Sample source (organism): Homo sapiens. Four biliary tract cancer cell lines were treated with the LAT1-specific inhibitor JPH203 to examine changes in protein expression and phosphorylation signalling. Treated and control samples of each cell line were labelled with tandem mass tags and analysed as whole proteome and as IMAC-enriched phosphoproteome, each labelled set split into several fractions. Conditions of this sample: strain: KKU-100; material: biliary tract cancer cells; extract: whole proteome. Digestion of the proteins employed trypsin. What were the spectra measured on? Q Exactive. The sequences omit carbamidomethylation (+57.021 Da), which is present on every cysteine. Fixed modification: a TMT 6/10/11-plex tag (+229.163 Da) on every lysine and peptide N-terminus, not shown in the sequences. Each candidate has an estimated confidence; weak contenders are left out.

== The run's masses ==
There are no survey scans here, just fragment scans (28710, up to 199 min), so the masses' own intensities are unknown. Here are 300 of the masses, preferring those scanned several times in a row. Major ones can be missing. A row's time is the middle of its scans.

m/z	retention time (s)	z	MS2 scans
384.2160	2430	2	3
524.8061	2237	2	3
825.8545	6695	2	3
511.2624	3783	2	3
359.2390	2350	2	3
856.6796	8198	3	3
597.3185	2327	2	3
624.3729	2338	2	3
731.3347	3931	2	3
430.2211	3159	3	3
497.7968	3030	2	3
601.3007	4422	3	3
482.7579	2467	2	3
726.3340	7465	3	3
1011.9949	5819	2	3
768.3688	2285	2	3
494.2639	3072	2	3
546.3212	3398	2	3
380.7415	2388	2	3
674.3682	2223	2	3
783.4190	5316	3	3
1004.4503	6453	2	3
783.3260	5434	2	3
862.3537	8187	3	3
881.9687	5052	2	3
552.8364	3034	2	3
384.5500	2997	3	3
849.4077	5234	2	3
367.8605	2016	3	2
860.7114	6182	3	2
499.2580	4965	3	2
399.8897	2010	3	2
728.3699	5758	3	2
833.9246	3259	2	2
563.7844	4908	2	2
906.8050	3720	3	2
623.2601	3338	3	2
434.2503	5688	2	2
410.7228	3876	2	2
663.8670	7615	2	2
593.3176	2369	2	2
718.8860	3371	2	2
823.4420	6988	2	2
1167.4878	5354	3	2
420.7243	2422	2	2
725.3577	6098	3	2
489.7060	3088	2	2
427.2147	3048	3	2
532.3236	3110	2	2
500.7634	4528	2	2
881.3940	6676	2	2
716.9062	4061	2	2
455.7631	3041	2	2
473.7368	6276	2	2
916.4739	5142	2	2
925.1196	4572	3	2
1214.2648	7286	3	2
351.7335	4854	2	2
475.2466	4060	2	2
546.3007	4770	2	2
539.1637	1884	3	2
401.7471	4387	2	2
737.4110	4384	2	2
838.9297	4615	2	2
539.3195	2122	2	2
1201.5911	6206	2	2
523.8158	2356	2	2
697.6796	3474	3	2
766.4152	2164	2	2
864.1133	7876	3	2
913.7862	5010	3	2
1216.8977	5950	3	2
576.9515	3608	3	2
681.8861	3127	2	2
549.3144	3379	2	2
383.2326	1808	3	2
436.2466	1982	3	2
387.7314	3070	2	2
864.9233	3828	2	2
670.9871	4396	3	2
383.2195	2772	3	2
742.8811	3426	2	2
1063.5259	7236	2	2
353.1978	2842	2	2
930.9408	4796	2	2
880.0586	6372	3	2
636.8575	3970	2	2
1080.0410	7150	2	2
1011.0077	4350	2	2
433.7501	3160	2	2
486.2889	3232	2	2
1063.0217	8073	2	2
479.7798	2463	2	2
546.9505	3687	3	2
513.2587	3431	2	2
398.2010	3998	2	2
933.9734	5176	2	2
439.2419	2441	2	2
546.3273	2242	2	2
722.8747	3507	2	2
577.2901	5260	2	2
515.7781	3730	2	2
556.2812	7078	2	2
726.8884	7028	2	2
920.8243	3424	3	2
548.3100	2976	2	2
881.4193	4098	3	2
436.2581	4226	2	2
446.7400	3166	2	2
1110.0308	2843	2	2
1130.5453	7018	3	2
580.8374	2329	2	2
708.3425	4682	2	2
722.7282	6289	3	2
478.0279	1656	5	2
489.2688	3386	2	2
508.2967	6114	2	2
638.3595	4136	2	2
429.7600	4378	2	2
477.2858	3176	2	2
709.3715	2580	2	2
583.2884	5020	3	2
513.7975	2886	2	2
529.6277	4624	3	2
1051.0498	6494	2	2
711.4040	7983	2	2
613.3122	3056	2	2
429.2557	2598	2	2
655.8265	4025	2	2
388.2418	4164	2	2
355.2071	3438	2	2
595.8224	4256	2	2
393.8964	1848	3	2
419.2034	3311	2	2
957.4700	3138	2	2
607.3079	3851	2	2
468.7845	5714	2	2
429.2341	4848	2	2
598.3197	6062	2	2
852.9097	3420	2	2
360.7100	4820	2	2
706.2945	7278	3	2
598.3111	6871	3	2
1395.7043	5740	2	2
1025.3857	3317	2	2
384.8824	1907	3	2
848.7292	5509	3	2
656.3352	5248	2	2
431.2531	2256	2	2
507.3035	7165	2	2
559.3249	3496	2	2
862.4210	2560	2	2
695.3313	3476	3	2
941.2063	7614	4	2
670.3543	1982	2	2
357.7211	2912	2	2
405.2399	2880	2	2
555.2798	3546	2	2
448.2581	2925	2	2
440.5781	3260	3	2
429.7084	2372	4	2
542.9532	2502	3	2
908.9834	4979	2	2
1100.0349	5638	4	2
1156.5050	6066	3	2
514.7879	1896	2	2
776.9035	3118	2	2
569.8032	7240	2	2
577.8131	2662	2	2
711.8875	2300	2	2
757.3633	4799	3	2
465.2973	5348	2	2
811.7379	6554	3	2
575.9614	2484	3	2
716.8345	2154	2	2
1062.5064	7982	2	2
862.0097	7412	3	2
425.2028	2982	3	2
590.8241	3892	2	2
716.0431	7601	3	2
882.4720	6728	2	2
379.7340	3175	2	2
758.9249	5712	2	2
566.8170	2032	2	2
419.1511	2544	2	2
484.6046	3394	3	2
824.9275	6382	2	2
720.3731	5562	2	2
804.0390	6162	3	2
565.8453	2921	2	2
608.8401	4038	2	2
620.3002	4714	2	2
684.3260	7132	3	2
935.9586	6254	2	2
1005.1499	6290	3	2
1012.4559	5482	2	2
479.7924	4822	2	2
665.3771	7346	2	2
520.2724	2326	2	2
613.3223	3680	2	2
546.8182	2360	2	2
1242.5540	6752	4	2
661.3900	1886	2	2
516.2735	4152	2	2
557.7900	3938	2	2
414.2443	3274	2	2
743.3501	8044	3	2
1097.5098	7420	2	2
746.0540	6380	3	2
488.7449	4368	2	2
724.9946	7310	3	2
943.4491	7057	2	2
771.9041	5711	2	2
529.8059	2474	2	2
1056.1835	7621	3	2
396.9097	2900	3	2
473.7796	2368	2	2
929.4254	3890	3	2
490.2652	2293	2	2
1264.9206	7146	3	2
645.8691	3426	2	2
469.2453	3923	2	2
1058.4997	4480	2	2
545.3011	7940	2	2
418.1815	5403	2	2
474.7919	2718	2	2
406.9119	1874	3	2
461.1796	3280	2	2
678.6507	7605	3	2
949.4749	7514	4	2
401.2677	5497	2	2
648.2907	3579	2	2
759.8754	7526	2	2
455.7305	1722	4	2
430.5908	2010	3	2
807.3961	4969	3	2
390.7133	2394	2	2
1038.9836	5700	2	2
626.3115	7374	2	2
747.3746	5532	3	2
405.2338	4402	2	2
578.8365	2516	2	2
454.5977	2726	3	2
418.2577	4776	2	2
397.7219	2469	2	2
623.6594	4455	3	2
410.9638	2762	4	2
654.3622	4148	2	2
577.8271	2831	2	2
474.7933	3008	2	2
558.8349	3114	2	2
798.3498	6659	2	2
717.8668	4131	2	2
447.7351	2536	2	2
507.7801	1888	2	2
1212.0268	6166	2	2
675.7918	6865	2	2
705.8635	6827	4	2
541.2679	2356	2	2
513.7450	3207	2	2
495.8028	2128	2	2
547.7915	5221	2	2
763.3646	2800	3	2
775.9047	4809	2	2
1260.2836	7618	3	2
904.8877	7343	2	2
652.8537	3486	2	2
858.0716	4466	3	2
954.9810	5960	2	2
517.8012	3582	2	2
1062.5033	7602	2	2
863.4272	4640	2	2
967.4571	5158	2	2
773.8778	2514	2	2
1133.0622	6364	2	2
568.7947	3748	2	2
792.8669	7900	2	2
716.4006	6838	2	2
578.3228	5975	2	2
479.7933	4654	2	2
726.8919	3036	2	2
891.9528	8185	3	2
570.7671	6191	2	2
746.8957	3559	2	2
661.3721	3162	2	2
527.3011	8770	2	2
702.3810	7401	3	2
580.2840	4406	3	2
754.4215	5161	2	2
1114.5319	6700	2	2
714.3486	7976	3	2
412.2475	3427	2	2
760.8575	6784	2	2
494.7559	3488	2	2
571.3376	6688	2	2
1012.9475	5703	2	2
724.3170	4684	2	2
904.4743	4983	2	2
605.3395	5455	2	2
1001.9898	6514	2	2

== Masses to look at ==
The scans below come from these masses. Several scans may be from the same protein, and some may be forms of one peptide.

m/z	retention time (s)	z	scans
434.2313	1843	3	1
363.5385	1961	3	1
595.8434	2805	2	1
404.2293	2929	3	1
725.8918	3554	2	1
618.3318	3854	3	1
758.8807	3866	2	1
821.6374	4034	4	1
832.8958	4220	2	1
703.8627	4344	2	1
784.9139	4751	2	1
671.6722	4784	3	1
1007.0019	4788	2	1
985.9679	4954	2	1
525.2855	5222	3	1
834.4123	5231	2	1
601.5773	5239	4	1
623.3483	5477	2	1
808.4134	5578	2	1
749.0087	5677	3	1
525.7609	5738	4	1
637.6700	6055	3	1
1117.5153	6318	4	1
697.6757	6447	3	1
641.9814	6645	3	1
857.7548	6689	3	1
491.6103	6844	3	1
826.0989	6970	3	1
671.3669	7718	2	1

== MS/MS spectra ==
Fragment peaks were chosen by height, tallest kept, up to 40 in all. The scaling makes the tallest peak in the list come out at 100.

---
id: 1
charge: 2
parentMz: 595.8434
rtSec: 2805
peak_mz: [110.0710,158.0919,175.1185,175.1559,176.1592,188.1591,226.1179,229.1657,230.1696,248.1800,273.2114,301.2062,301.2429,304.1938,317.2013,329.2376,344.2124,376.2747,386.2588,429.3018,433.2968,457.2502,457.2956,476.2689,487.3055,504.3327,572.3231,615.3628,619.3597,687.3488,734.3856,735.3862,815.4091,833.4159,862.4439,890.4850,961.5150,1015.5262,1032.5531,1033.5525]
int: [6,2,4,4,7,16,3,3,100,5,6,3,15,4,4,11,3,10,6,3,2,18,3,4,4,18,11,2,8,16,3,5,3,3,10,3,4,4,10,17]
Marked peaks: 230.1696: tag ion | 301.2429: a1 | 329.2376: b1 | 376.2747: y1 | 386.2588: b2 | 429.3018: a3 | 457.2956: b3 | 487.3055: y2-NH3 | 504.3327: y2 | 572.3231: b4 | 619.3597: y3 | 687.3488: b5 | 734.3856: y4 | 815.4091: b6 | 862.4439: y6
Likeliest peptide: VGADDQK [99%]
Source protein: Diphthine methyl ester synthase (DPH5, Q9H2P9)

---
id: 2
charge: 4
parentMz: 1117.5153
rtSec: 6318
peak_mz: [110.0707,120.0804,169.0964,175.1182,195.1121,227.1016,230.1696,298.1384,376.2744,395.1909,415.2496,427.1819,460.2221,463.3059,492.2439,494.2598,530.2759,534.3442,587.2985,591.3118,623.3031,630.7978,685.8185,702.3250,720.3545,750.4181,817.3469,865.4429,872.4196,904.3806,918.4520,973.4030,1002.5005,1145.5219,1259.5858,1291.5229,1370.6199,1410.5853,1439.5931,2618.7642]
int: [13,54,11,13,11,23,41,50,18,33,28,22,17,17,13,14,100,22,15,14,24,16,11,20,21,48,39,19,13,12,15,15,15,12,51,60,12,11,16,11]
Marked peaks: 110.0707: immonium H | 120.0804: immonium F | 169.0964: internal PA | 195.1121: internal PP | 227.1016: internal EP | 230.1696: tag ion | 298.1384: internal PAE | 376.2744: y1 | 395.1909: internal PPAE | 415.2496: b2 | 427.1819: internal PEAE | 463.3059: y2 | 492.2439: internal PPPAE | 494.2598: internal PPAEV | 530.2759: b3 | 534.3442: y3 | 587.2985: b4 | 591.3118: internal PPPAEV | 623.3031: internal PPAEVE | 685.8185: y10-NH3²⁺ | 702.3250: b5 | 750.4181: y5 | 817.3469: b6 | 865.4429: y6 | 904.3806: b7 | 973.4030: b8-H2O | 1002.5005: y7 | 1259.5858: y9 | 1291.5229: b12 | 1370.6199: y10-NH3
Likeliest peptide: GQN[Deamidated]GDDSSAGGDFPPPAEVEPTPEAELLAQPCHDSEASK picked at isotope +1 [55%]; GQN[Deamidated]GDDSSAGGDFPPPAEVEPTPEAELLAQ[Deamidated]PCHDSEASK [35%]
Deamidation and a 13C precursor both add about 1 Da.
Source protein: Protein HEXIM1 (HEXIM1, O94992)

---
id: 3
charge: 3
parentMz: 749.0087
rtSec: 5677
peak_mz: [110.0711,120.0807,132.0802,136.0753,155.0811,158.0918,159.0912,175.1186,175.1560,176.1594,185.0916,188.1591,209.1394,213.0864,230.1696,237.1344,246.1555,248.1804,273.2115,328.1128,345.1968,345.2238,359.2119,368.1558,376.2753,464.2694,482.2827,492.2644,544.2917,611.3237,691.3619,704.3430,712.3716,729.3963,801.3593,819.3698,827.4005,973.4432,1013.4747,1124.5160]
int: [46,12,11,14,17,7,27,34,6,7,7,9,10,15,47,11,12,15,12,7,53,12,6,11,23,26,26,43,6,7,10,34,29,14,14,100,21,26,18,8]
Marked peaks: 110.0711: immonium H | 120.0807: immonium F | 155.0811: internal PG | 158.0918: y1-NH3 | 159.0912: immonium W | 175.1186: y1 | 185.0916: internal PD-CO | 209.1394: internal HV-CO | 213.0864: internal PD | 230.1696: tag ion | 237.1344: internal HV | 246.1555: y2 | 328.1128: internal PDD | 345.1968: b1 | 345.2238: y3 | 368.1558: internal TEH | 464.2694: a2 | 482.2827: y4 | 492.2644: b2 | 611.3237: y5 | 704.3430: b4 | 712.3716: y6 | 801.3593: b5-H2O | 819.3698: b5 | 827.4005: y7 | 973.4432: b7 | 1013.4747: y8 | 1124.5160: y9-NH3
Likeliest peptide: DFPDDPGMQWDTEHVAR [99%]
Source protein: N-acetylglucosaminyl-phosphatidylinositol de-N-acetylase (PIGL, Q9Y2B2)

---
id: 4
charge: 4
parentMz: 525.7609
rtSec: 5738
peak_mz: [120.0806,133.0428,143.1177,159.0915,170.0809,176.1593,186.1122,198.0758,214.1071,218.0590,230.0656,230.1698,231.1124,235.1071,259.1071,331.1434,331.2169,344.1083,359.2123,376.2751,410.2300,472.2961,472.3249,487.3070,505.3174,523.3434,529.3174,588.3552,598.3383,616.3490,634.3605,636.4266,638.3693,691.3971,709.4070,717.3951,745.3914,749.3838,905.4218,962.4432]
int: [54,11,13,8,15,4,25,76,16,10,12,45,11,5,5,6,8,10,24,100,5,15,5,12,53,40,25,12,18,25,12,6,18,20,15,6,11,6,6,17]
Marked peaks: 120.0806: immonium F | 133.0428: immonium C(cam) | 218.0590: internal CG | 230.1698: tag ion | 331.1434: internal CGI | 331.2169: a1 | 359.2123: b1 | 376.2751: y1 | 472.2961: b2 | 487.3070: y2-H2O | 505.3174: y2 | 529.3174: b3 | 588.3552: a4 | 598.3383: b4-H2O | 616.3490: b4 | 634.3605: y3 | 717.3951: a5 | 745.3914: b5 | 749.3838: y4 | 905.4218: b6 | 962.4432: b7
Likeliest peptide: ELGSECGIEFDEEK [99%]
Source protein: Dolichyl-diphosphooligosaccharide--protein glycosyltransferase 48 kDa subunit (DDOST, P39656)

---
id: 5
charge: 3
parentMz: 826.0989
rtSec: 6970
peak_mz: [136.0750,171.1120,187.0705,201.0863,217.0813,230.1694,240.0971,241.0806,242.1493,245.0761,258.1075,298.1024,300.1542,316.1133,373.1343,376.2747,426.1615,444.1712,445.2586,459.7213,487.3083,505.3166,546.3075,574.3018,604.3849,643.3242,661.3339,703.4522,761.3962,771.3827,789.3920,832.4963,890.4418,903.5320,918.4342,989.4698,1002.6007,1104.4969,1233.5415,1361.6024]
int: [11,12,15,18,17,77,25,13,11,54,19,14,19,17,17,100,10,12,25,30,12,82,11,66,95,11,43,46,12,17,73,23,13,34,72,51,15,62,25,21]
Marked peaks: 171.1120: internal VA | 187.0705: internal AD | 201.0863: internal EA | 217.0813: internal ES | 230.1694: tag ion | 240.0971: internal QE-H2O | 242.1493: internal QL | 245.0761: internal DE | 258.1075: internal QE | 298.1024: internal EAD-H2O | 300.1542: internal VAE | 316.1133: internal EAD | 373.1343: internal DEQ | 376.2747: y1 | 444.1712: internal QEAD | 445.2586: b2 | 487.3083: y2-H2O | 505.3166: y2 | 546.3075: a3 | 574.3018: b3 | 604.3849: y3 | 643.3242: b4-H2O | 661.3339: b4 | 703.4522: y4 | 761.3962: a5 | 771.3827: b5-H2O | 789.3920: b5 | 832.4963: y5 | 890.4418: a6 | 903.5320: y6 | 918.4342: b6 | 989.4698: b7 | 1002.6007: y7 | 1104.4969: b8 | 1233.5415: b9 | 1361.6024: b10
Likeliest peptide: SQESQEADEQLVAEVVEK [99%]
Source protein: Transforming acidic coiled-coil-containing protein 1 (TACC1, O75410)

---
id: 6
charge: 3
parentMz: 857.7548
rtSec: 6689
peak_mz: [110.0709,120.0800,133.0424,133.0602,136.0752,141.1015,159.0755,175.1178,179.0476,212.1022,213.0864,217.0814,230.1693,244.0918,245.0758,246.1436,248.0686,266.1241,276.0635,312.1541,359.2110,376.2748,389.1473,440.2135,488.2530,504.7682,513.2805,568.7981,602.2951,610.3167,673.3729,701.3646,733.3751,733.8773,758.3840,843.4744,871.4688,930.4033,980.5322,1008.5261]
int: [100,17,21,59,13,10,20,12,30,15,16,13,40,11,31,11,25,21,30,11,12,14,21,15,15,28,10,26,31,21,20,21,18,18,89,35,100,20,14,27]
Marked peaks: 110.0709: immonium H | 133.0424: immonium C(cam) | 217.0814: internal N[Deamidated]E-CO | 230.1693: tag ion | 244.0918: internal EN | 245.0758: internal N[Deamidated]E | 248.0686: internal N[Deamidated]C-CO | 266.1241: internal HQ | 276.0635: internal N[Deamidated]C | 359.2110: b1 | 389.1473: y3-H2O | 488.2530: b2 | 504.7682: b7²⁺ | 568.7981: b8²⁺ | 602.2951: b3 | 610.3167: b9-H2O²⁺ | 673.3729: a4 | 701.3646: b4 | 733.3751: b11²⁺ | 733.8773: b11²⁺ M+1 | 758.3840: b5 | 843.4744: a6 | 871.4688: b6 | 980.5322: a7 | 1008.5261: b7
Likeliest peptide: EENVGLHQTLDQTLN[Deamidated]ELN[Deamidated]CI [40%]; EENVGLHQTLDQ[Deamidated]TLN[Deamidated]ELNCI [30%]; EENVGLHQTLDQ[Deamidated]TLNELNCI picked at isotope +1 [5%]; EENVGLHQTLDQTLNELN[Deamidated]CI picked at isotope +1 [5%]
Source protein: Tropomyosin alpha-4 chain (TPM4, P67936), if the peptide is right

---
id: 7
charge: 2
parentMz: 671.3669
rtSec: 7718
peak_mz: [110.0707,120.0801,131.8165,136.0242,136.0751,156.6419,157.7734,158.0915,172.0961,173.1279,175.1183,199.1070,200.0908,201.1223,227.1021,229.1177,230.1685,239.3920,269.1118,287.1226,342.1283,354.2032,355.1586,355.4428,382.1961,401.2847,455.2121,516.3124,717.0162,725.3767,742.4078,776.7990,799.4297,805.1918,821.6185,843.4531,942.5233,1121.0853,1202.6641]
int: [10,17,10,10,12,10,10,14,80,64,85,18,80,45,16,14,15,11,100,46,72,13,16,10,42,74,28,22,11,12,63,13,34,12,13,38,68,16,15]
Marked peaks: none
Likeliest peptide: unidentified

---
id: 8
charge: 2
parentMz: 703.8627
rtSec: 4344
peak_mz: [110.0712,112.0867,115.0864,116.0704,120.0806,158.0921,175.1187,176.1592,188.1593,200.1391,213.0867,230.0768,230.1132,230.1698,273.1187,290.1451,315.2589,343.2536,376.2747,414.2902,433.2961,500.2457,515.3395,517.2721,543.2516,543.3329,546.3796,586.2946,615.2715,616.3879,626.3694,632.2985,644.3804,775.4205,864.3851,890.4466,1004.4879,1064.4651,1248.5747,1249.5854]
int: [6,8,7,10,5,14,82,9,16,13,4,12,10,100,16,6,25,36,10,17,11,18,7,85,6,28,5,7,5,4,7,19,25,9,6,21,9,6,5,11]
Marked peaks: 112.0867: immonium R-NH3 | 158.0921: y1-NH3 | 175.1187: y1 | 230.0768: internal N[Deamidated]N | 230.1698: tag ion | 273.1187: y2-NH3 | 290.1451: y2 | 315.2589: a1 | 343.2536: b1 | 414.2902: b2 | 500.2457: y4-NH3 | 515.3395: a3 | 517.2721: y4 | 543.3329: b3 | 615.2715: y5-NH3 | 616.3879: a4 | 626.3694: b4-H2O | 632.2985: y5 | 644.3804: b4 | 775.4205: b5 | 864.3851: y7 | 890.4466: b6 | 1004.4879: b7 | 1064.4651: y9
Likeliest peptide: LAETMN[Deamidated]NIDR [99%]
Source protein: Formin-binding protein 1-like (FNBP1L, Q5T0N5)

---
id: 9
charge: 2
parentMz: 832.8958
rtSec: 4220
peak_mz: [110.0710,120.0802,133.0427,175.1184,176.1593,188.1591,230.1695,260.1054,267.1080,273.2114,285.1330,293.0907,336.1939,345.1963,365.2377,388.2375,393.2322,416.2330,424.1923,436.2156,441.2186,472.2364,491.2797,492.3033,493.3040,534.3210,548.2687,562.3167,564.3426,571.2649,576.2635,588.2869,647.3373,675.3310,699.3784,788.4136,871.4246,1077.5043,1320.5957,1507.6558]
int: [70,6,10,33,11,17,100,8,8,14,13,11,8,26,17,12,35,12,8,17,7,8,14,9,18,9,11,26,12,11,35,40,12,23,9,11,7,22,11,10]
Marked peaks: 110.0710: immonium H | 120.0802: immonium F | 133.0427: immonium C(cam) | 175.1184: y1 | 230.1695: tag ion | 260.1054: internal CV | 267.1080: internal HE | 285.1330: internal FH | 345.1963: b1 | 388.2375: a2 | 416.2330: b2 | 424.1923: y3-NH3 | 441.2186: y3 | 548.2687: a3 | 571.2649: y4-NH3 | 576.2635: b3 | 588.2869: y4 | 647.3373: a4 | 675.3310: b4 | 788.4136: b5 | 1077.5043: b8 | 1320.5957: y11
Likeliest peptide: DACVISSDFHER [99%]
Source protein: Transmembrane 9 superfamily member 2 (TM9SF2, Q99805)

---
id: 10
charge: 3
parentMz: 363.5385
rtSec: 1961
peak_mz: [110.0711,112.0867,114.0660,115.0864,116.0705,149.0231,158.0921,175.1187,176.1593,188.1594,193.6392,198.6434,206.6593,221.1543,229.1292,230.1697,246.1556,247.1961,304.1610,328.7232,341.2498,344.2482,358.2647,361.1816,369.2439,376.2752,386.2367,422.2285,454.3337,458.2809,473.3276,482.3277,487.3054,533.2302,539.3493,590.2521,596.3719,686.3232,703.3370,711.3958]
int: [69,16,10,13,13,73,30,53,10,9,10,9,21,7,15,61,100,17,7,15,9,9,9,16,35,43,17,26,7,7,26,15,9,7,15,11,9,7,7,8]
Marked peaks: 112.0867: immonium R-NH3 | 158.0921: y1-NH3 | 175.1187: y1 | 193.6392: b1²⁺ | 229.1292: y2-NH3 | 230.1697: tag ion | 246.1556: y2 | 361.1816: y3 | 422.2285: b6²⁺ | 482.3277: b2-NH3 | 533.2302: y5 | 539.3493: b3-NH3 | 590.2521: y6 | 596.3719: b4-NH3 | 703.3370: y7 | 711.3958: b5-NH3
Likeliest peptide: RLGGDDAR [99%]
Source protein: Protein HEXIM1 (HEXIM1, O94992)

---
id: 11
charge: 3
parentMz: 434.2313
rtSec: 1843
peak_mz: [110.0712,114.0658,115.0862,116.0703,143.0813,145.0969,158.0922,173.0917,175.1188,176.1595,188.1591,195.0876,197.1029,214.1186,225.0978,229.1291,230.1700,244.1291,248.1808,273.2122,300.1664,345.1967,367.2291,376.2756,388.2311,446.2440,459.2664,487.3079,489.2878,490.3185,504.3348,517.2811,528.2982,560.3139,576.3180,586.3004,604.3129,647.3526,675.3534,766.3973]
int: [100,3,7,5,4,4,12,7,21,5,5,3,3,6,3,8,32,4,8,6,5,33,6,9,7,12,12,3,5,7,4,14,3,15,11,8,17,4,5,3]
Marked peaks: 110.0712: immonium H | 115.0862: internal AA-CO | 143.0813: internal AA | 145.0969: internal TA-CO | 158.0922: y1-NH3 | 173.0917: internal TA | 175.1188: y1 | 197.1029: internal SH-CO | 214.1186: internal AAA | 225.0978: internal SH | 229.1291: y2-NH3 | 230.1700: tag ion | 244.1291: internal TAA | 300.1664: y3-NH3 | 345.1967: b1 | 388.2311: y4 | 446.2440: b2 | 459.2664: y5 | 489.2878: a3 | 517.2811: b3 | 560.3139: y6 | 576.3180: a4 | 586.3004: b4-H2O | 604.3129: b4 | 766.3973: y8-H2O
Likeliest peptide: N[Deamidated]TASHTAAAAR [99%]
Source protein: Solute carrier family 12 member 7 (SLC12A7, Q9Y666)

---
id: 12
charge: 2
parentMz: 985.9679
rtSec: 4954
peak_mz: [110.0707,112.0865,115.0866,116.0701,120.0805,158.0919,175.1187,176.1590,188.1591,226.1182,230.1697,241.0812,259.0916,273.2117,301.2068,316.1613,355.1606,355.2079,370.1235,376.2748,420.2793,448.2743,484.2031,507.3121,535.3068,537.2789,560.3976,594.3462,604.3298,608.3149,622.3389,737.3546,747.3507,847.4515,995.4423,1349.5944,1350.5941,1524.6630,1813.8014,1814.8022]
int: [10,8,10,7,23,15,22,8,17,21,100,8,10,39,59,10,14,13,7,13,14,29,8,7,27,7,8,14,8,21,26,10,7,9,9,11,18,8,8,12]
Marked peaks: 112.0865: immonium R-NH3 | 120.0805: immonium F | 158.0919: y1-NH3 | 175.1187: y1 | 226.1182: internal PQ | 230.1697: tag ion | 241.0812: internal EE-H2O | 259.0916: internal EE | 273.2117: a1 | 301.2068: b1 | 316.1613: y3-NH3 | 355.1606: internal PQE | 420.2793: a2 | 448.2743: b2 | 484.2031: internal PQEE | 507.3121: a3 | 535.3068: b3 | 537.2789: y5 | 594.3462: a4 | 604.3298: b4-H2O | 608.3149: y6 | 622.3389: b4 | 737.3546: y7 | 847.4515: b6 | 995.4423: y9 | 1349.5944: y12
Likeliest peptide: AFSSPQEEEEAGFTGR [99%]
Source protein: Elongin-A (ELOA, Q14241)

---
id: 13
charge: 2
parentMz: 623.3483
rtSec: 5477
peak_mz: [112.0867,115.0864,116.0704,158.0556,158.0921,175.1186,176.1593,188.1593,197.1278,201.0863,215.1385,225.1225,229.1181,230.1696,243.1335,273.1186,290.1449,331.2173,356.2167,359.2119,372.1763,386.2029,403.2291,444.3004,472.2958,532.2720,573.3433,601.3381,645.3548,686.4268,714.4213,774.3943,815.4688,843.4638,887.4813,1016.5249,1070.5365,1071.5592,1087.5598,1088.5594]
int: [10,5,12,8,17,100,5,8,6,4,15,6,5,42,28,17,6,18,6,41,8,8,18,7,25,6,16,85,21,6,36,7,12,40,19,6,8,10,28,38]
Marked peaks: 112.0867: immonium R-NH3 | 158.0921: y1-NH3 | 175.1186: y1 | 215.1385: internal LE-CO | 225.1225: internal LE-H2O | 229.1181: internal LD | 230.1696: tag ion | 243.1335: internal LE | 273.1186: y2-NH3 | 290.1449: y2 | 331.2173: a1 | 356.2167: internal LEL | 359.2119: b1 | 372.1763: internal ELE | 386.2029: y3-NH3 | 403.2291: y3 | 444.3004: a2 | 472.2958: b2 | 532.2720: y4 | 573.3433: a3 | 601.3381: b3 | 645.3548: y5 | 686.4268: a4 | 714.4213: b4 | 774.3943: y6 | 815.4688: a5 | 843.4638: b5 | 887.4813: y7
Likeliest peptide: ELELELDR [99%]
Source protein: Protein HEXIM1 (HEXIM1, O94992)

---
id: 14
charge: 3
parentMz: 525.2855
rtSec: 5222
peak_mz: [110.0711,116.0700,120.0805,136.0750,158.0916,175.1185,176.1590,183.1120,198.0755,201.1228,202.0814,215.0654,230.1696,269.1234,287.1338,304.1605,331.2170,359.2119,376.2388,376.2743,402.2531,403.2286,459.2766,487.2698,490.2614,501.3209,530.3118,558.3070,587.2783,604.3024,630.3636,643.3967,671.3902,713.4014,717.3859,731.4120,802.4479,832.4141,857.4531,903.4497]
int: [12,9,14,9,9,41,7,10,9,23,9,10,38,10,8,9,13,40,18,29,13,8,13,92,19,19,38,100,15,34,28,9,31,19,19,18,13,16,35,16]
Marked peaks: 158.0916: y1-NH3 | 175.1185: y1 | 202.0814: internal NS | 230.1696: tag ion | 287.1338: y2-NH3 | 304.1605: y2 | 331.2170: a1 | 359.2119: b1 | 403.2286: y3 | 459.2766: a2 | 487.2698: b2 | 490.2614: y4 | 530.3118: a3 | 558.3070: b3 | 587.2783: y5-NH3 | 604.3024: y5 | 643.3967: a4 | 671.3902: b4 | 717.3859: y6 | 832.4141: y7 | 857.4531: b6 | 903.4497: y8
Likeliest peptide: EQALADLNSVER [99%]
Source protein: Transforming acidic coiled-coil-containing protein 1 (TACC1, O75410)

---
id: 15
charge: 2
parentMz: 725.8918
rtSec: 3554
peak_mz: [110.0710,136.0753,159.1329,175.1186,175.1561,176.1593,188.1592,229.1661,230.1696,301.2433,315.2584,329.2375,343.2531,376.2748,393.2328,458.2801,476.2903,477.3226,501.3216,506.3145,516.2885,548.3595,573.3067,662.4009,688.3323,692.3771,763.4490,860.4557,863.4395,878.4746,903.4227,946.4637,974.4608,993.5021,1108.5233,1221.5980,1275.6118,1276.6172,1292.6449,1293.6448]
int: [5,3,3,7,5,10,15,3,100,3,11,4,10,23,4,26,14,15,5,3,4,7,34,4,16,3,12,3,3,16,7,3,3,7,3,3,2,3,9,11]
Marked peaks: 230.1696: tag ion | 315.2584: a1 | 343.2531: b1 | 376.2748: y1 | 458.2801: b2 | 477.3226: y2 | 548.3595: y3 | 573.3067: b3 | 662.4009: y4 | 688.3323: b4 | 763.4490: y5 | 878.4746: y6 | 903.4227: b6 | 946.4637: a7 | 974.4608: b7 | 993.5021: y7 | 1108.5233: y8
Likeliest peptide: LDN[Deamidated]DTNATK [99%]
Source protein: Formin-binding protein 1-like (FNBP1L, Q5T0N5)

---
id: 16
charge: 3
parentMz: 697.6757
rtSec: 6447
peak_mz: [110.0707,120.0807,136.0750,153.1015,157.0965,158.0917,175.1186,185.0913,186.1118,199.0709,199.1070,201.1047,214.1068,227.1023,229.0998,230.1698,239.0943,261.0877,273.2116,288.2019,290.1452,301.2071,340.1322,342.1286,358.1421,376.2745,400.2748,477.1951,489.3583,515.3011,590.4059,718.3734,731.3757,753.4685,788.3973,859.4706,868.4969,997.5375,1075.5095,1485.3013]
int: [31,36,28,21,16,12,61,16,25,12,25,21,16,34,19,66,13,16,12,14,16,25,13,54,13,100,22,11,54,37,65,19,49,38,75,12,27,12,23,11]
Marked peaks: 158.0917: y1-NH3 | 175.1186: y1 | 230.1698: tag ion | 273.2116: a1 | 290.1452: y2 | 301.2071: b1 | 340.1322: internal EPM-H2O | 358.1421: internal EPM | 400.2748: b2 | 515.3011: b3 | 718.3734: y6 | 731.3757: b5 | 788.3973: b6 | 1075.5095: y9
Likeliest peptide: AVDTDGVEPMESVLEDR [99%]
Source protein: Glutamyl-tRNA(Gln) amidotransferase subunit C, mitochondrial (GATC, O43716)

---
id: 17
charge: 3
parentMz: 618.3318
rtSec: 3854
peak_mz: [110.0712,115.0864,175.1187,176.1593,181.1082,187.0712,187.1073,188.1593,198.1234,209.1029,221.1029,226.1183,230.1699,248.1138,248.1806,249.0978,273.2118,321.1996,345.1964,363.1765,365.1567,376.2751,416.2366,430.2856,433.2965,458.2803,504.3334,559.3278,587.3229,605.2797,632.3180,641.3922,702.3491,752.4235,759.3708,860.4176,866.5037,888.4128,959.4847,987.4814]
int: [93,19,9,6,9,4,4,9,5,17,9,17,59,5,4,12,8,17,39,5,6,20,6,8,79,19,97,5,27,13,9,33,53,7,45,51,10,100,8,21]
Marked peaks: 110.0712: immonium H | 181.1082: internal HA-CO | 187.0712: internal GE | 198.1234: internal PQ-CO | 209.1029: internal HA | 226.1183: internal PQ | 230.1699: tag ion | 321.1996: y4²⁺ | 345.1964: b1 | 363.1765: internal PQH | 376.2751: y1 | 430.2856: a2 | 433.2965: y2 | 458.2803: b2 | 504.3334: y3 | 559.3278: a3 | 587.3229: b3 | 641.3922: y4 | 702.3491: b4 | 752.4235: y5-NH3 | 759.3708: b5 | 860.4176: a6 | 866.5037: y6 | 888.4128: b6 | 959.4847: a7 | 987.4814: b7
Likeliest peptide: DLEDGEVPQHAGK [99%]
Source protein: Bromodomain-containing protein 3 (BRD3, Q15059)

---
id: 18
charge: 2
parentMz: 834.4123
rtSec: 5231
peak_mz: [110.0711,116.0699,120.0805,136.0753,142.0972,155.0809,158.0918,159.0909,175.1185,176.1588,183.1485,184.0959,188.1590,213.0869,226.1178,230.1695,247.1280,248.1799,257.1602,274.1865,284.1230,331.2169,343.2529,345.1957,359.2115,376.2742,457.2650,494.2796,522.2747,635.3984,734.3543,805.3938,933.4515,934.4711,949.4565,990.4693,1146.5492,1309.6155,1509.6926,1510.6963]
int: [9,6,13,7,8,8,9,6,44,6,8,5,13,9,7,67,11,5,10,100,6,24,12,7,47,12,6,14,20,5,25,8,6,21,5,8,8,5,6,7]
Marked peaks: 120.0805: immonium F | 136.0753: immonium Y | 158.0918: y1-NH3 | 175.1185: y1 | 213.0869: internal PD | 230.1695: tag ion | 257.1602: y2-NH3 | 274.1865: y2 | 284.1230: internal PDA | 331.2169: a1 | 359.2115: b1 | 494.2796: a2 | 522.2747: b2 | 734.3543: b4 | 805.3938: b5 | 933.4515: b6 | 934.4711: y9 | 990.4693: b7 | 1146.5492: y11 | 1309.6155: y12
Likeliest peptide: EYPDAQGFAADVR [99%]
Source protein: Bromodomain-containing protein 3 (BRD3, Q15059)

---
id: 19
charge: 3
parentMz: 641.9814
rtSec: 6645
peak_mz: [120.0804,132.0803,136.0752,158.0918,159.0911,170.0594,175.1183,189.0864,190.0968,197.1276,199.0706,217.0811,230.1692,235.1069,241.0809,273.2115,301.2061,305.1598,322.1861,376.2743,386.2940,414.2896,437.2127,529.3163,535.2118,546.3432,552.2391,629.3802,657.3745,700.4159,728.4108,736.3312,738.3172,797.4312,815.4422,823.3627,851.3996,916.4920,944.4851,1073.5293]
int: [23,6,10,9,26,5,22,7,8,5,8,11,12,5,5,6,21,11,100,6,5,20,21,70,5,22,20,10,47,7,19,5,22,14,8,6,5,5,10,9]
Marked peaks: 120.0804: immonium F | 158.0918: y1-NH3 | 159.0911: immonium W | 175.1183: y1 | 189.0864: internal SE-CO | 199.0706: internal SE-H2O | 217.0811: internal SE | 230.1692: tag ion | 273.2115: a1 | 301.2061: b1 | 305.1598: y2-NH3 | 322.1861: y2 | 386.2940: a2 | 414.2896: b2 | 437.2127: y3 | 529.3163: b3 | 535.2118: y4-NH3 | 552.2391: y4 | 629.3802: a4 | 657.3745: b4 | 700.4159: a5 | 728.4108: b5 | 738.3172: y5 | 797.4312: b6-H2O | 815.4422: b6 | 851.3996: y6 | 916.4920: a7 | 944.4851: b7 | 1073.5293: b8
Likeliest peptide: ALDQASEEIWN[Deamidated]DFR [99%]
Source protein: Methionine aminopeptidase 2 (METAP2, P50579)

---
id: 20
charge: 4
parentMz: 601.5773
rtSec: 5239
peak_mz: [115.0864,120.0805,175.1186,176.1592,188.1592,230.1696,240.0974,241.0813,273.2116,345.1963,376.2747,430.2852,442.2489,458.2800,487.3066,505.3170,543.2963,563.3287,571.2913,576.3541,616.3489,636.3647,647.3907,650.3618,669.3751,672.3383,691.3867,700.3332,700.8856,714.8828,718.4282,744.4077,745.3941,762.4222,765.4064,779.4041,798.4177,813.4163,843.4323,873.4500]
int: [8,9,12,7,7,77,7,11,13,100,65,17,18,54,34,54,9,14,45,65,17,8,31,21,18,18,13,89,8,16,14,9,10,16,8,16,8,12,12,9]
Marked peaks: 230.1696: tag ion | 345.1963: b1 | 376.2747: y1 | 442.2489: b2 | 487.3066: y2-H2O | 505.3170: y2 | 543.2963: a3 | 571.2913: b3 | 576.3541: y3 | 616.3489: internal EKE | 647.3907: y4 | 650.3618: b7²⁺ | 672.3383: a4 | 700.3332: b4 | 714.8828: b8²⁺ | 718.4282: y5 | 744.4077: internal KEEQ | 745.3941: internal EKEE | 779.4041: b9²⁺ | 813.4163: b5 | 843.4323: b10²⁺
Likeliest peptide: DPEEIEKEEQAAAEK [99%]
Source protein: Small ribosomal subunit protein uS2B (RPSA2, A0A8I5KQE6) (or a close relative)

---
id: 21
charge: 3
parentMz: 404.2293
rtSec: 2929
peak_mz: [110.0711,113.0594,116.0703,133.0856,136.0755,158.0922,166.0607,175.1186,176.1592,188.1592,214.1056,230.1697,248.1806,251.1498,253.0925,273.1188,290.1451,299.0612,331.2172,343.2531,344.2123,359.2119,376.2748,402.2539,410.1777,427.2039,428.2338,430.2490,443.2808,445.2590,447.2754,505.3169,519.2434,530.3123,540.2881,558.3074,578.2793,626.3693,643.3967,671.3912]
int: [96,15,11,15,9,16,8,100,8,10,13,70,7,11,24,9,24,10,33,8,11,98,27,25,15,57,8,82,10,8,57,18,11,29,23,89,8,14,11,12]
Marked peaks: 110.0711: immonium H | 158.0922: y1-NH3 | 175.1186: y1 | 214.1056: y3²⁺ | 230.1697: tag ion | 251.1498: internal IH | 253.0925: internal HD | 273.1188: y2-NH3 | 290.1451: y2 | 331.2172: a1 | 359.2119: b1 | 402.2539: a2 | 410.1777: y3-NH3 | 427.2039: y3 | 430.2490: b2 | 530.3123: a3 | 540.2881: y4 | 558.3074: b3 | 643.3967: a4 | 671.3912: b4
Likeliest peptide: EAQLIHDR [99%]
Source protein: Solute carrier family 12 member 7 (SLC12A7, Q9Y666)

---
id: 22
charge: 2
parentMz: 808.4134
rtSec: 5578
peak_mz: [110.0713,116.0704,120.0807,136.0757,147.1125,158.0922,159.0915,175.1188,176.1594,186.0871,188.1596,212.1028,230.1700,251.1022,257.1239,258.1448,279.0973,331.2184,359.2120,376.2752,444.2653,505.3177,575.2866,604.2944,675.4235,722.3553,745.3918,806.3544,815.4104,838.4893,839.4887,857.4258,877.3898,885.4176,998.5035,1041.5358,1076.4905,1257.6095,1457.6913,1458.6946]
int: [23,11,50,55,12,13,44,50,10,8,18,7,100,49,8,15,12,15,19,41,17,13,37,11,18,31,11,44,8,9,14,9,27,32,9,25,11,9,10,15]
Marked peaks: 120.0807: immonium F | 136.0757: immonium Y | 158.0922: y1-NH3 | 175.1188: y1 | 230.1700: tag ion | 331.2184: a1 | 359.2120: b1 | 575.2866: b3 | 722.3553: b4 | 857.4258: a5 | 885.4176: b5 | 998.5035: b6 | 1041.5358: y8 | 1257.6095: y10
Likeliest peptide: ETDFYLQSVER [99%]
Source protein: Activator of basal transcription 1 (ABT1, Q9ULW3)

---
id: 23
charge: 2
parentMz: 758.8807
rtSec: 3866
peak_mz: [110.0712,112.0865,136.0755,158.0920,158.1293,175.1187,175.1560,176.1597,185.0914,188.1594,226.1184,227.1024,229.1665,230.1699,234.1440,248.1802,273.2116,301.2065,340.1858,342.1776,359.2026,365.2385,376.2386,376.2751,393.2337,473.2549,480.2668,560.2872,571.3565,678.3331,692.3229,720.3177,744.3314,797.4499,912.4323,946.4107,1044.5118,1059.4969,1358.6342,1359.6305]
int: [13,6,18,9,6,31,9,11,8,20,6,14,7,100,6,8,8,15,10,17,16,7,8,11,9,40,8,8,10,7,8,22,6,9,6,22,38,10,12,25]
Marked peaks: 112.0865: immonium R-NH3 | 158.0920: y1-NH3 | 175.1187: y1 | 185.0914: internal PS | 227.1024: internal PE | 230.1699: tag ion | 273.2116: a1 | 301.2065: b1 | 340.1858: internal PEL | 342.1776: y3-NH3 | 359.2026: y3 | 473.2549: b3 | 560.2872: b4 | 571.3565: y5 | 692.3229: a5 | 720.3177: b5 | 797.4499: y7 | 946.4107: b7 | 1044.5118: y9 | 1059.4969: b8
Likeliest peptide: AGN[Deamidated]SCPELVPSR [90%]
Source protein: Transforming acidic coiled-coil-containing protein 1 (TACC1, O75410)

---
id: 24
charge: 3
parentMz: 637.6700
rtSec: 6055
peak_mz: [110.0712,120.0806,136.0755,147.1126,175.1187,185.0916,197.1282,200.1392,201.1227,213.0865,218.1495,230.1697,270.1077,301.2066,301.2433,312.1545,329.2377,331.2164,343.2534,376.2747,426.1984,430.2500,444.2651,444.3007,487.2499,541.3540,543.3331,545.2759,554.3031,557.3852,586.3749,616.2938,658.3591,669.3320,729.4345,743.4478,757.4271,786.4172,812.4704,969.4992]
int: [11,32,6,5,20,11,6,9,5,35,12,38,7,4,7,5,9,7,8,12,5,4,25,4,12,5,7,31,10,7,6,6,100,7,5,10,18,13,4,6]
Marked peaks: 110.0712: immonium H | 175.1187: y1 | 230.1697: tag ion | 301.2066: b1 | 430.2500: b2 | 545.2759: b3 | 554.3031: y4 | 658.3591: b4 | 669.3320: y5 | 786.4172: b5
Likeliest peptide: AEN[Deamidated]LQLLTEN[Deamidated]ELHR [99%]
Source protein: Protein HEXIM1 (HEXIM1, O94992)

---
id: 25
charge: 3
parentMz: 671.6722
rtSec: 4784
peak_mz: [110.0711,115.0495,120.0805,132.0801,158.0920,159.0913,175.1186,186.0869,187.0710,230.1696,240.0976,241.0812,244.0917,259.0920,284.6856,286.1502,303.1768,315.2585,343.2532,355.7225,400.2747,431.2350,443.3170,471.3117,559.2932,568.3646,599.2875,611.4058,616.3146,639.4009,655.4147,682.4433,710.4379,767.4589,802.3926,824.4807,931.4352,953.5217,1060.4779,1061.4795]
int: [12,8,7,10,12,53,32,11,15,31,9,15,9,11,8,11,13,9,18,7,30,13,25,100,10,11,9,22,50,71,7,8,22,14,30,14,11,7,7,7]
Marked peaks: 115.0495: internal GG | 158.0920: y1-NH3 | 159.0913: immonium W | 175.1186: y1 | 186.0869: internal GQ | 187.0710: internal GE | 230.1696: tag ion | 241.0812: internal EE-H2O | 244.0917: internal GGE | 259.0920: internal EE | 286.1502: y2-NH3 | 303.1768: y2 | 315.2585: a1 | 343.2532: b1 | 400.2747: b2 | 431.2350: y3 | 443.3170: a3 | 471.3117: b3 | 559.2932: y4 | 568.3646: b4 | 599.2875: y5-NH3 | 611.4058: a5 | 616.3146: y5 | 639.4009: b5 | 682.4433: a6 | 710.4379: b6 | 767.4589: b7 | 802.3926: y6 | 824.4807: b8 | 931.4352: y7 | 953.5217: b9 | 1060.4779: y8 | 1061.4795: y8 M+1
Likeliest peptide: LGAPAAGGEEEWGQQQR [99%]
Source protein: Protein HEXIM1 (HEXIM1, O94992)

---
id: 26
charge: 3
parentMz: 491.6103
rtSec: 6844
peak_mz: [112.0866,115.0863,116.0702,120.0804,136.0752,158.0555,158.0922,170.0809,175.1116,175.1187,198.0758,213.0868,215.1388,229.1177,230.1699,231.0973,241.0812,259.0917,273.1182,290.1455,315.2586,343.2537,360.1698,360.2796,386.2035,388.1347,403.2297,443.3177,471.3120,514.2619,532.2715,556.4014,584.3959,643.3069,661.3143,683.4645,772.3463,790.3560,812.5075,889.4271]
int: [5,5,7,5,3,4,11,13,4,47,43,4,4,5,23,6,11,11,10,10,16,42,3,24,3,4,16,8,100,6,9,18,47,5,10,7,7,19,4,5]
Marked peaks: 112.0866: immonium R-NH3 | 158.0922: y1-NH3 | 175.1187: y1 | 229.1177: internal VE | 230.1699: tag ion | 231.0973: internal EE-CO | 241.0812: internal EE-H2O | 259.0917: internal EE | 273.1182: y2-NH3 | 290.1455: y2 | 315.2586: a1 | 343.2537: b1 | 386.2035: y3-NH3 | 388.1347: internal EEE | 403.2297: y3 | 443.3177: a2 | 471.3120: b2 | 514.2619: y4-H2O | 532.2715: y4 | 556.4014: a3 | 584.3959: b3 | 643.3069: y5-H2O | 661.3143: y5 | 683.4645: b4 | 772.3463: y6-H2O | 790.3560: y6 | 812.5075: b5 | 889.4271: y7
Likeliest peptide: IQLVEEELDR [99%]
Source protein: Tropomyosin alpha-4 chain (TPM4, P67936) (or a close relative)

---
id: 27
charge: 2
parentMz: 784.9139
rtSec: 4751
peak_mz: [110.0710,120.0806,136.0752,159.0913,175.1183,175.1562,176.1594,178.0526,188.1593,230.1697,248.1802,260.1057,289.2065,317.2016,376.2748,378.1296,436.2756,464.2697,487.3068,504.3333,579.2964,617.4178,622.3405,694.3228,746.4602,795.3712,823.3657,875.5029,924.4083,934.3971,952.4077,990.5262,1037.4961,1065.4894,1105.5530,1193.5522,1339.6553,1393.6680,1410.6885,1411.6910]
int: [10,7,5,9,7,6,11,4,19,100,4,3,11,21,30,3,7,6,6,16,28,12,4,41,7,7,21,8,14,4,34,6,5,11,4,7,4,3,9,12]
Marked peaks: 120.0806: immonium F | 230.1697: tag ion | 289.2065: a1 | 317.2016: b1 | 376.2748: y1 | 378.1296: internal FDD | 436.2756: a2 | 464.2697: b2 | 487.3068: y2-NH3 | 504.3333: y2 | 579.2964: b3 | 617.4178: y3 | 694.3228: b4 | 746.4602: y4 | 795.3712: a5 | 823.3657: b5 | 875.5029: y5 | 924.4083: a6 | 934.3971: b6-H2O | 952.4077: b6 | 990.5262: y6 | 1037.4961: a7 | 1065.4894: b7 | 1105.5530: y7 | 1193.5522: b8
Likeliest peptide: SFDDEEIQK [99%]
Source protein: A-kinase anchor protein 8 (AKAP8, O43823)

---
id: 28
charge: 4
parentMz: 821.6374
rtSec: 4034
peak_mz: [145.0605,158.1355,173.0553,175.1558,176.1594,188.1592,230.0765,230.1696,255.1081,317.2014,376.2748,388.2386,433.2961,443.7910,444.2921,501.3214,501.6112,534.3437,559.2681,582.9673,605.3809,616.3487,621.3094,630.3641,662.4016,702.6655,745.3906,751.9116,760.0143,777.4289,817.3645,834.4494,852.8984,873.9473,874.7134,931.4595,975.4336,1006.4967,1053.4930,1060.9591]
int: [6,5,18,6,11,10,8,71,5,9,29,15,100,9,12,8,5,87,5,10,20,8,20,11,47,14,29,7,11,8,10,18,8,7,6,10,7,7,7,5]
Marked peaks: 145.0605: internal DG-CO | 173.0553: internal DG | 230.0765: internal GDG | 230.1696: tag ion | 317.2014: b1 | 376.2748: y1 | 388.2386: b2 | 433.2961: y2 | 501.3214: b3 | 501.6112: b9³⁺ | 534.3437: y3 | 582.9673: b11³⁺ | 605.3809: y4 | 616.3487: b7²⁺ | 621.3094: b12³⁺ | 630.3641: b4 | 662.4016: y5 | 702.6655: b14³⁺ | 745.3906: b5 | 751.9116: b9²⁺ | 760.0143: b16³⁺ | 777.4289: y6 | 817.3645: b18³⁺ | 834.4494: y7 | 873.9473: b11²⁺ | 874.7134: b20³⁺ | 931.4595: b12²⁺ | 1006.4967: y9 | 1053.4930: b14²⁺
Likeliest peptide: SALEDKERDEDDEDGDGDGDGATGK [99%]
Source protein: Methionine aminopeptidase 2 (METAP2, P50579)

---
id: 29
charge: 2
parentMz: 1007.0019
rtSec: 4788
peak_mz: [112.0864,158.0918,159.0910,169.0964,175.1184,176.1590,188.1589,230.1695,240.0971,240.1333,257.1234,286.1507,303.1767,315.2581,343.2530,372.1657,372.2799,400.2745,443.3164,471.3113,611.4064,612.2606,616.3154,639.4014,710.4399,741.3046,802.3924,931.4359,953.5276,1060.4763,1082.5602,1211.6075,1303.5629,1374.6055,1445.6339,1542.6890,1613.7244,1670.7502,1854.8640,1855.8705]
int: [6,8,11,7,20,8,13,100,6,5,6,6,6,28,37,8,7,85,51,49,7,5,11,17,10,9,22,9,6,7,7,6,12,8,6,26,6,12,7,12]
Same neutral mass as scan 25, in a different charge state and at about the same time. Recurring here: scan 25's b6, b9, y1, y2, y5, y6, y7 and y8.
Marked peaks: 112.0864: immonium R-NH3 | 158.0918: y1-NH3 | 159.0910: immonium W | 169.0964: internal AP | 175.1184: y1 | 230.1695: tag ion | 240.1333: internal APA | 257.1234: internal QQ | 286.1507: y2-NH3 | 303.1767: y2 | 315.2581: a1 | 343.2530: b1 | 372.1657: internal WGQ | 372.2799: a2 | 400.2745: b2 | 443.3164: a3 | 471.3113: b3 | 611.4064: a5 | 616.3154: y5 | 639.4014: b5 | 710.4399: b6 | 802.3924: y6 | 931.4359: y7 | 953.5276: b9 | 1060.4763: y8 | 1082.5602: b10 | 1211.6075: b11 | 1303.5629: y11 | 1374.6055: y12 | 1445.6339: y13 | 1542.6890: y14 | 1613.7244: y15 | 1670.7502: y16
Likeliest peptide: LGAPAAGGEEEWGQQQR [99%]
Source protein: Protein HEXIM1 (HEXIM1, O94992)

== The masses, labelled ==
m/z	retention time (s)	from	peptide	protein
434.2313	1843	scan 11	N[Deamidated]TASHTAAAAR	SLC12A7
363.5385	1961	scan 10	RLGGDDAR	HEXIM1
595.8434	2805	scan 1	VGADDQK	DPH5
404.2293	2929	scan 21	EAQLIHDR	SLC12A7
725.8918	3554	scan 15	LDN[Deamidated]DTNATK	FNBP1L
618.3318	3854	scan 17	DLEDGEVPQHAGK	BRD3
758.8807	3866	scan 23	AGN[Deamidated]SCPELVPSR	TACC1
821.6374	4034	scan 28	SALEDKERDEDDEDGDGDGDGATGK	METAP2
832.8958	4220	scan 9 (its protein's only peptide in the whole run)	DACVISSDFHER	TM9SF2 (rests on one peptide)
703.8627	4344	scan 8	LAETMN[Deamidated]NIDR	FNBP1L
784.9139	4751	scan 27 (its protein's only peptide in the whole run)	SFDDEEIQK	AKAP8 (rests on one peptide)
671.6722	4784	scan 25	LGAPAAGGEEEWGQQQR	HEXIM1
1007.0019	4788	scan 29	LGAPAAGGEEEWGQQQR	HEXIM1
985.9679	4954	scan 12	AFSSPQEEEEAGFTGR	ELOA
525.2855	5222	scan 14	EQALADLNSVER	TACC1
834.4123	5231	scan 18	EYPDAQGFAADVR	BRD3
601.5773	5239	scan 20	DPEEIEKEEQAAAEK	RPSA2 (or a close relative)
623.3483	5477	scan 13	ELELELDR	HEXIM1
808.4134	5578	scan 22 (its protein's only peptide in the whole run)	ETDFYLQSVER	ABT1 (rests on one peptide)
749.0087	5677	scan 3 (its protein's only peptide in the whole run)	DFPDDPGMQWDTEHVAR	PIGL (rests on one peptide)
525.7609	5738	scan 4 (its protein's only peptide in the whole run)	ELGSECGIEFDEEK	DDOST (rests on one peptide)
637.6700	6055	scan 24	AEN[Deamidated]LQLLTEN[Deamidated]ELHR	HEXIM1
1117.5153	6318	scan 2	GQN[Deamidated]GDDSSAGGDFPPPAEVEPTPEAELLAQPCHDSEASK picked at isotope +1 (uncertain)	HEXIM1
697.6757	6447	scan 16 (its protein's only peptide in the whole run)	AVDTDGVEPMESVLEDR	GATC (rests on one peptide)
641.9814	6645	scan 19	ALDQASEEIWN[Deamidated]DFR	METAP2
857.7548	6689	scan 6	EENVGLHQTLDQTLN[Deamidated]ELN[Deamidated]CI (only a guess)	TPM4, if the peptide is right
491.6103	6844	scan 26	IQLVEEELDR	TPM4 (or a close relative)
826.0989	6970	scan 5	SQESQEADEQLVAEVVEK	TACC1
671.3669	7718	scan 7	unknown	-

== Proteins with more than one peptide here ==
- Scans 2, 10, 13, 24, 25 and 29: 5 peptides of Protein HEXIM1 (HEXIM1, O94992). These scans cover residues 91-146, 314-321, 324-331 and 334-347 of its 359 residues.
- Scans 5, 14 and 23: 3 peptides of Transforming acidic coiled-coil-containing protein 1 (TACC1, O75410). These scans cover residues 91-108, 215-226 and 675-686 of its 805 residues.
- Scans 8 and 15: 2 peptides of Formin-binding protein 1-like (FNBP1L, Q5T0N5). These scans cover residues 157-165 and 451-460 of its 605 residues.
- Scans 11 and 21: 2 peptides of Solute carrier family 12 member 7 (SLC12A7, Q9Y666). These scans cover residues 949-967 of its 1083 residues.
- Scans 17 and 18: 2 peptides of Bromodomain-containing protein 3 (BRD3, Q15059). These scans cover residues 292-304 and 369-381 of its 726 residues.
- Scans 19 and 28: 2 peptides of Methionine aminopeptidase 2 (METAP2, P50579). These scans cover residues 74-98 and 157-170 of its 478 residues.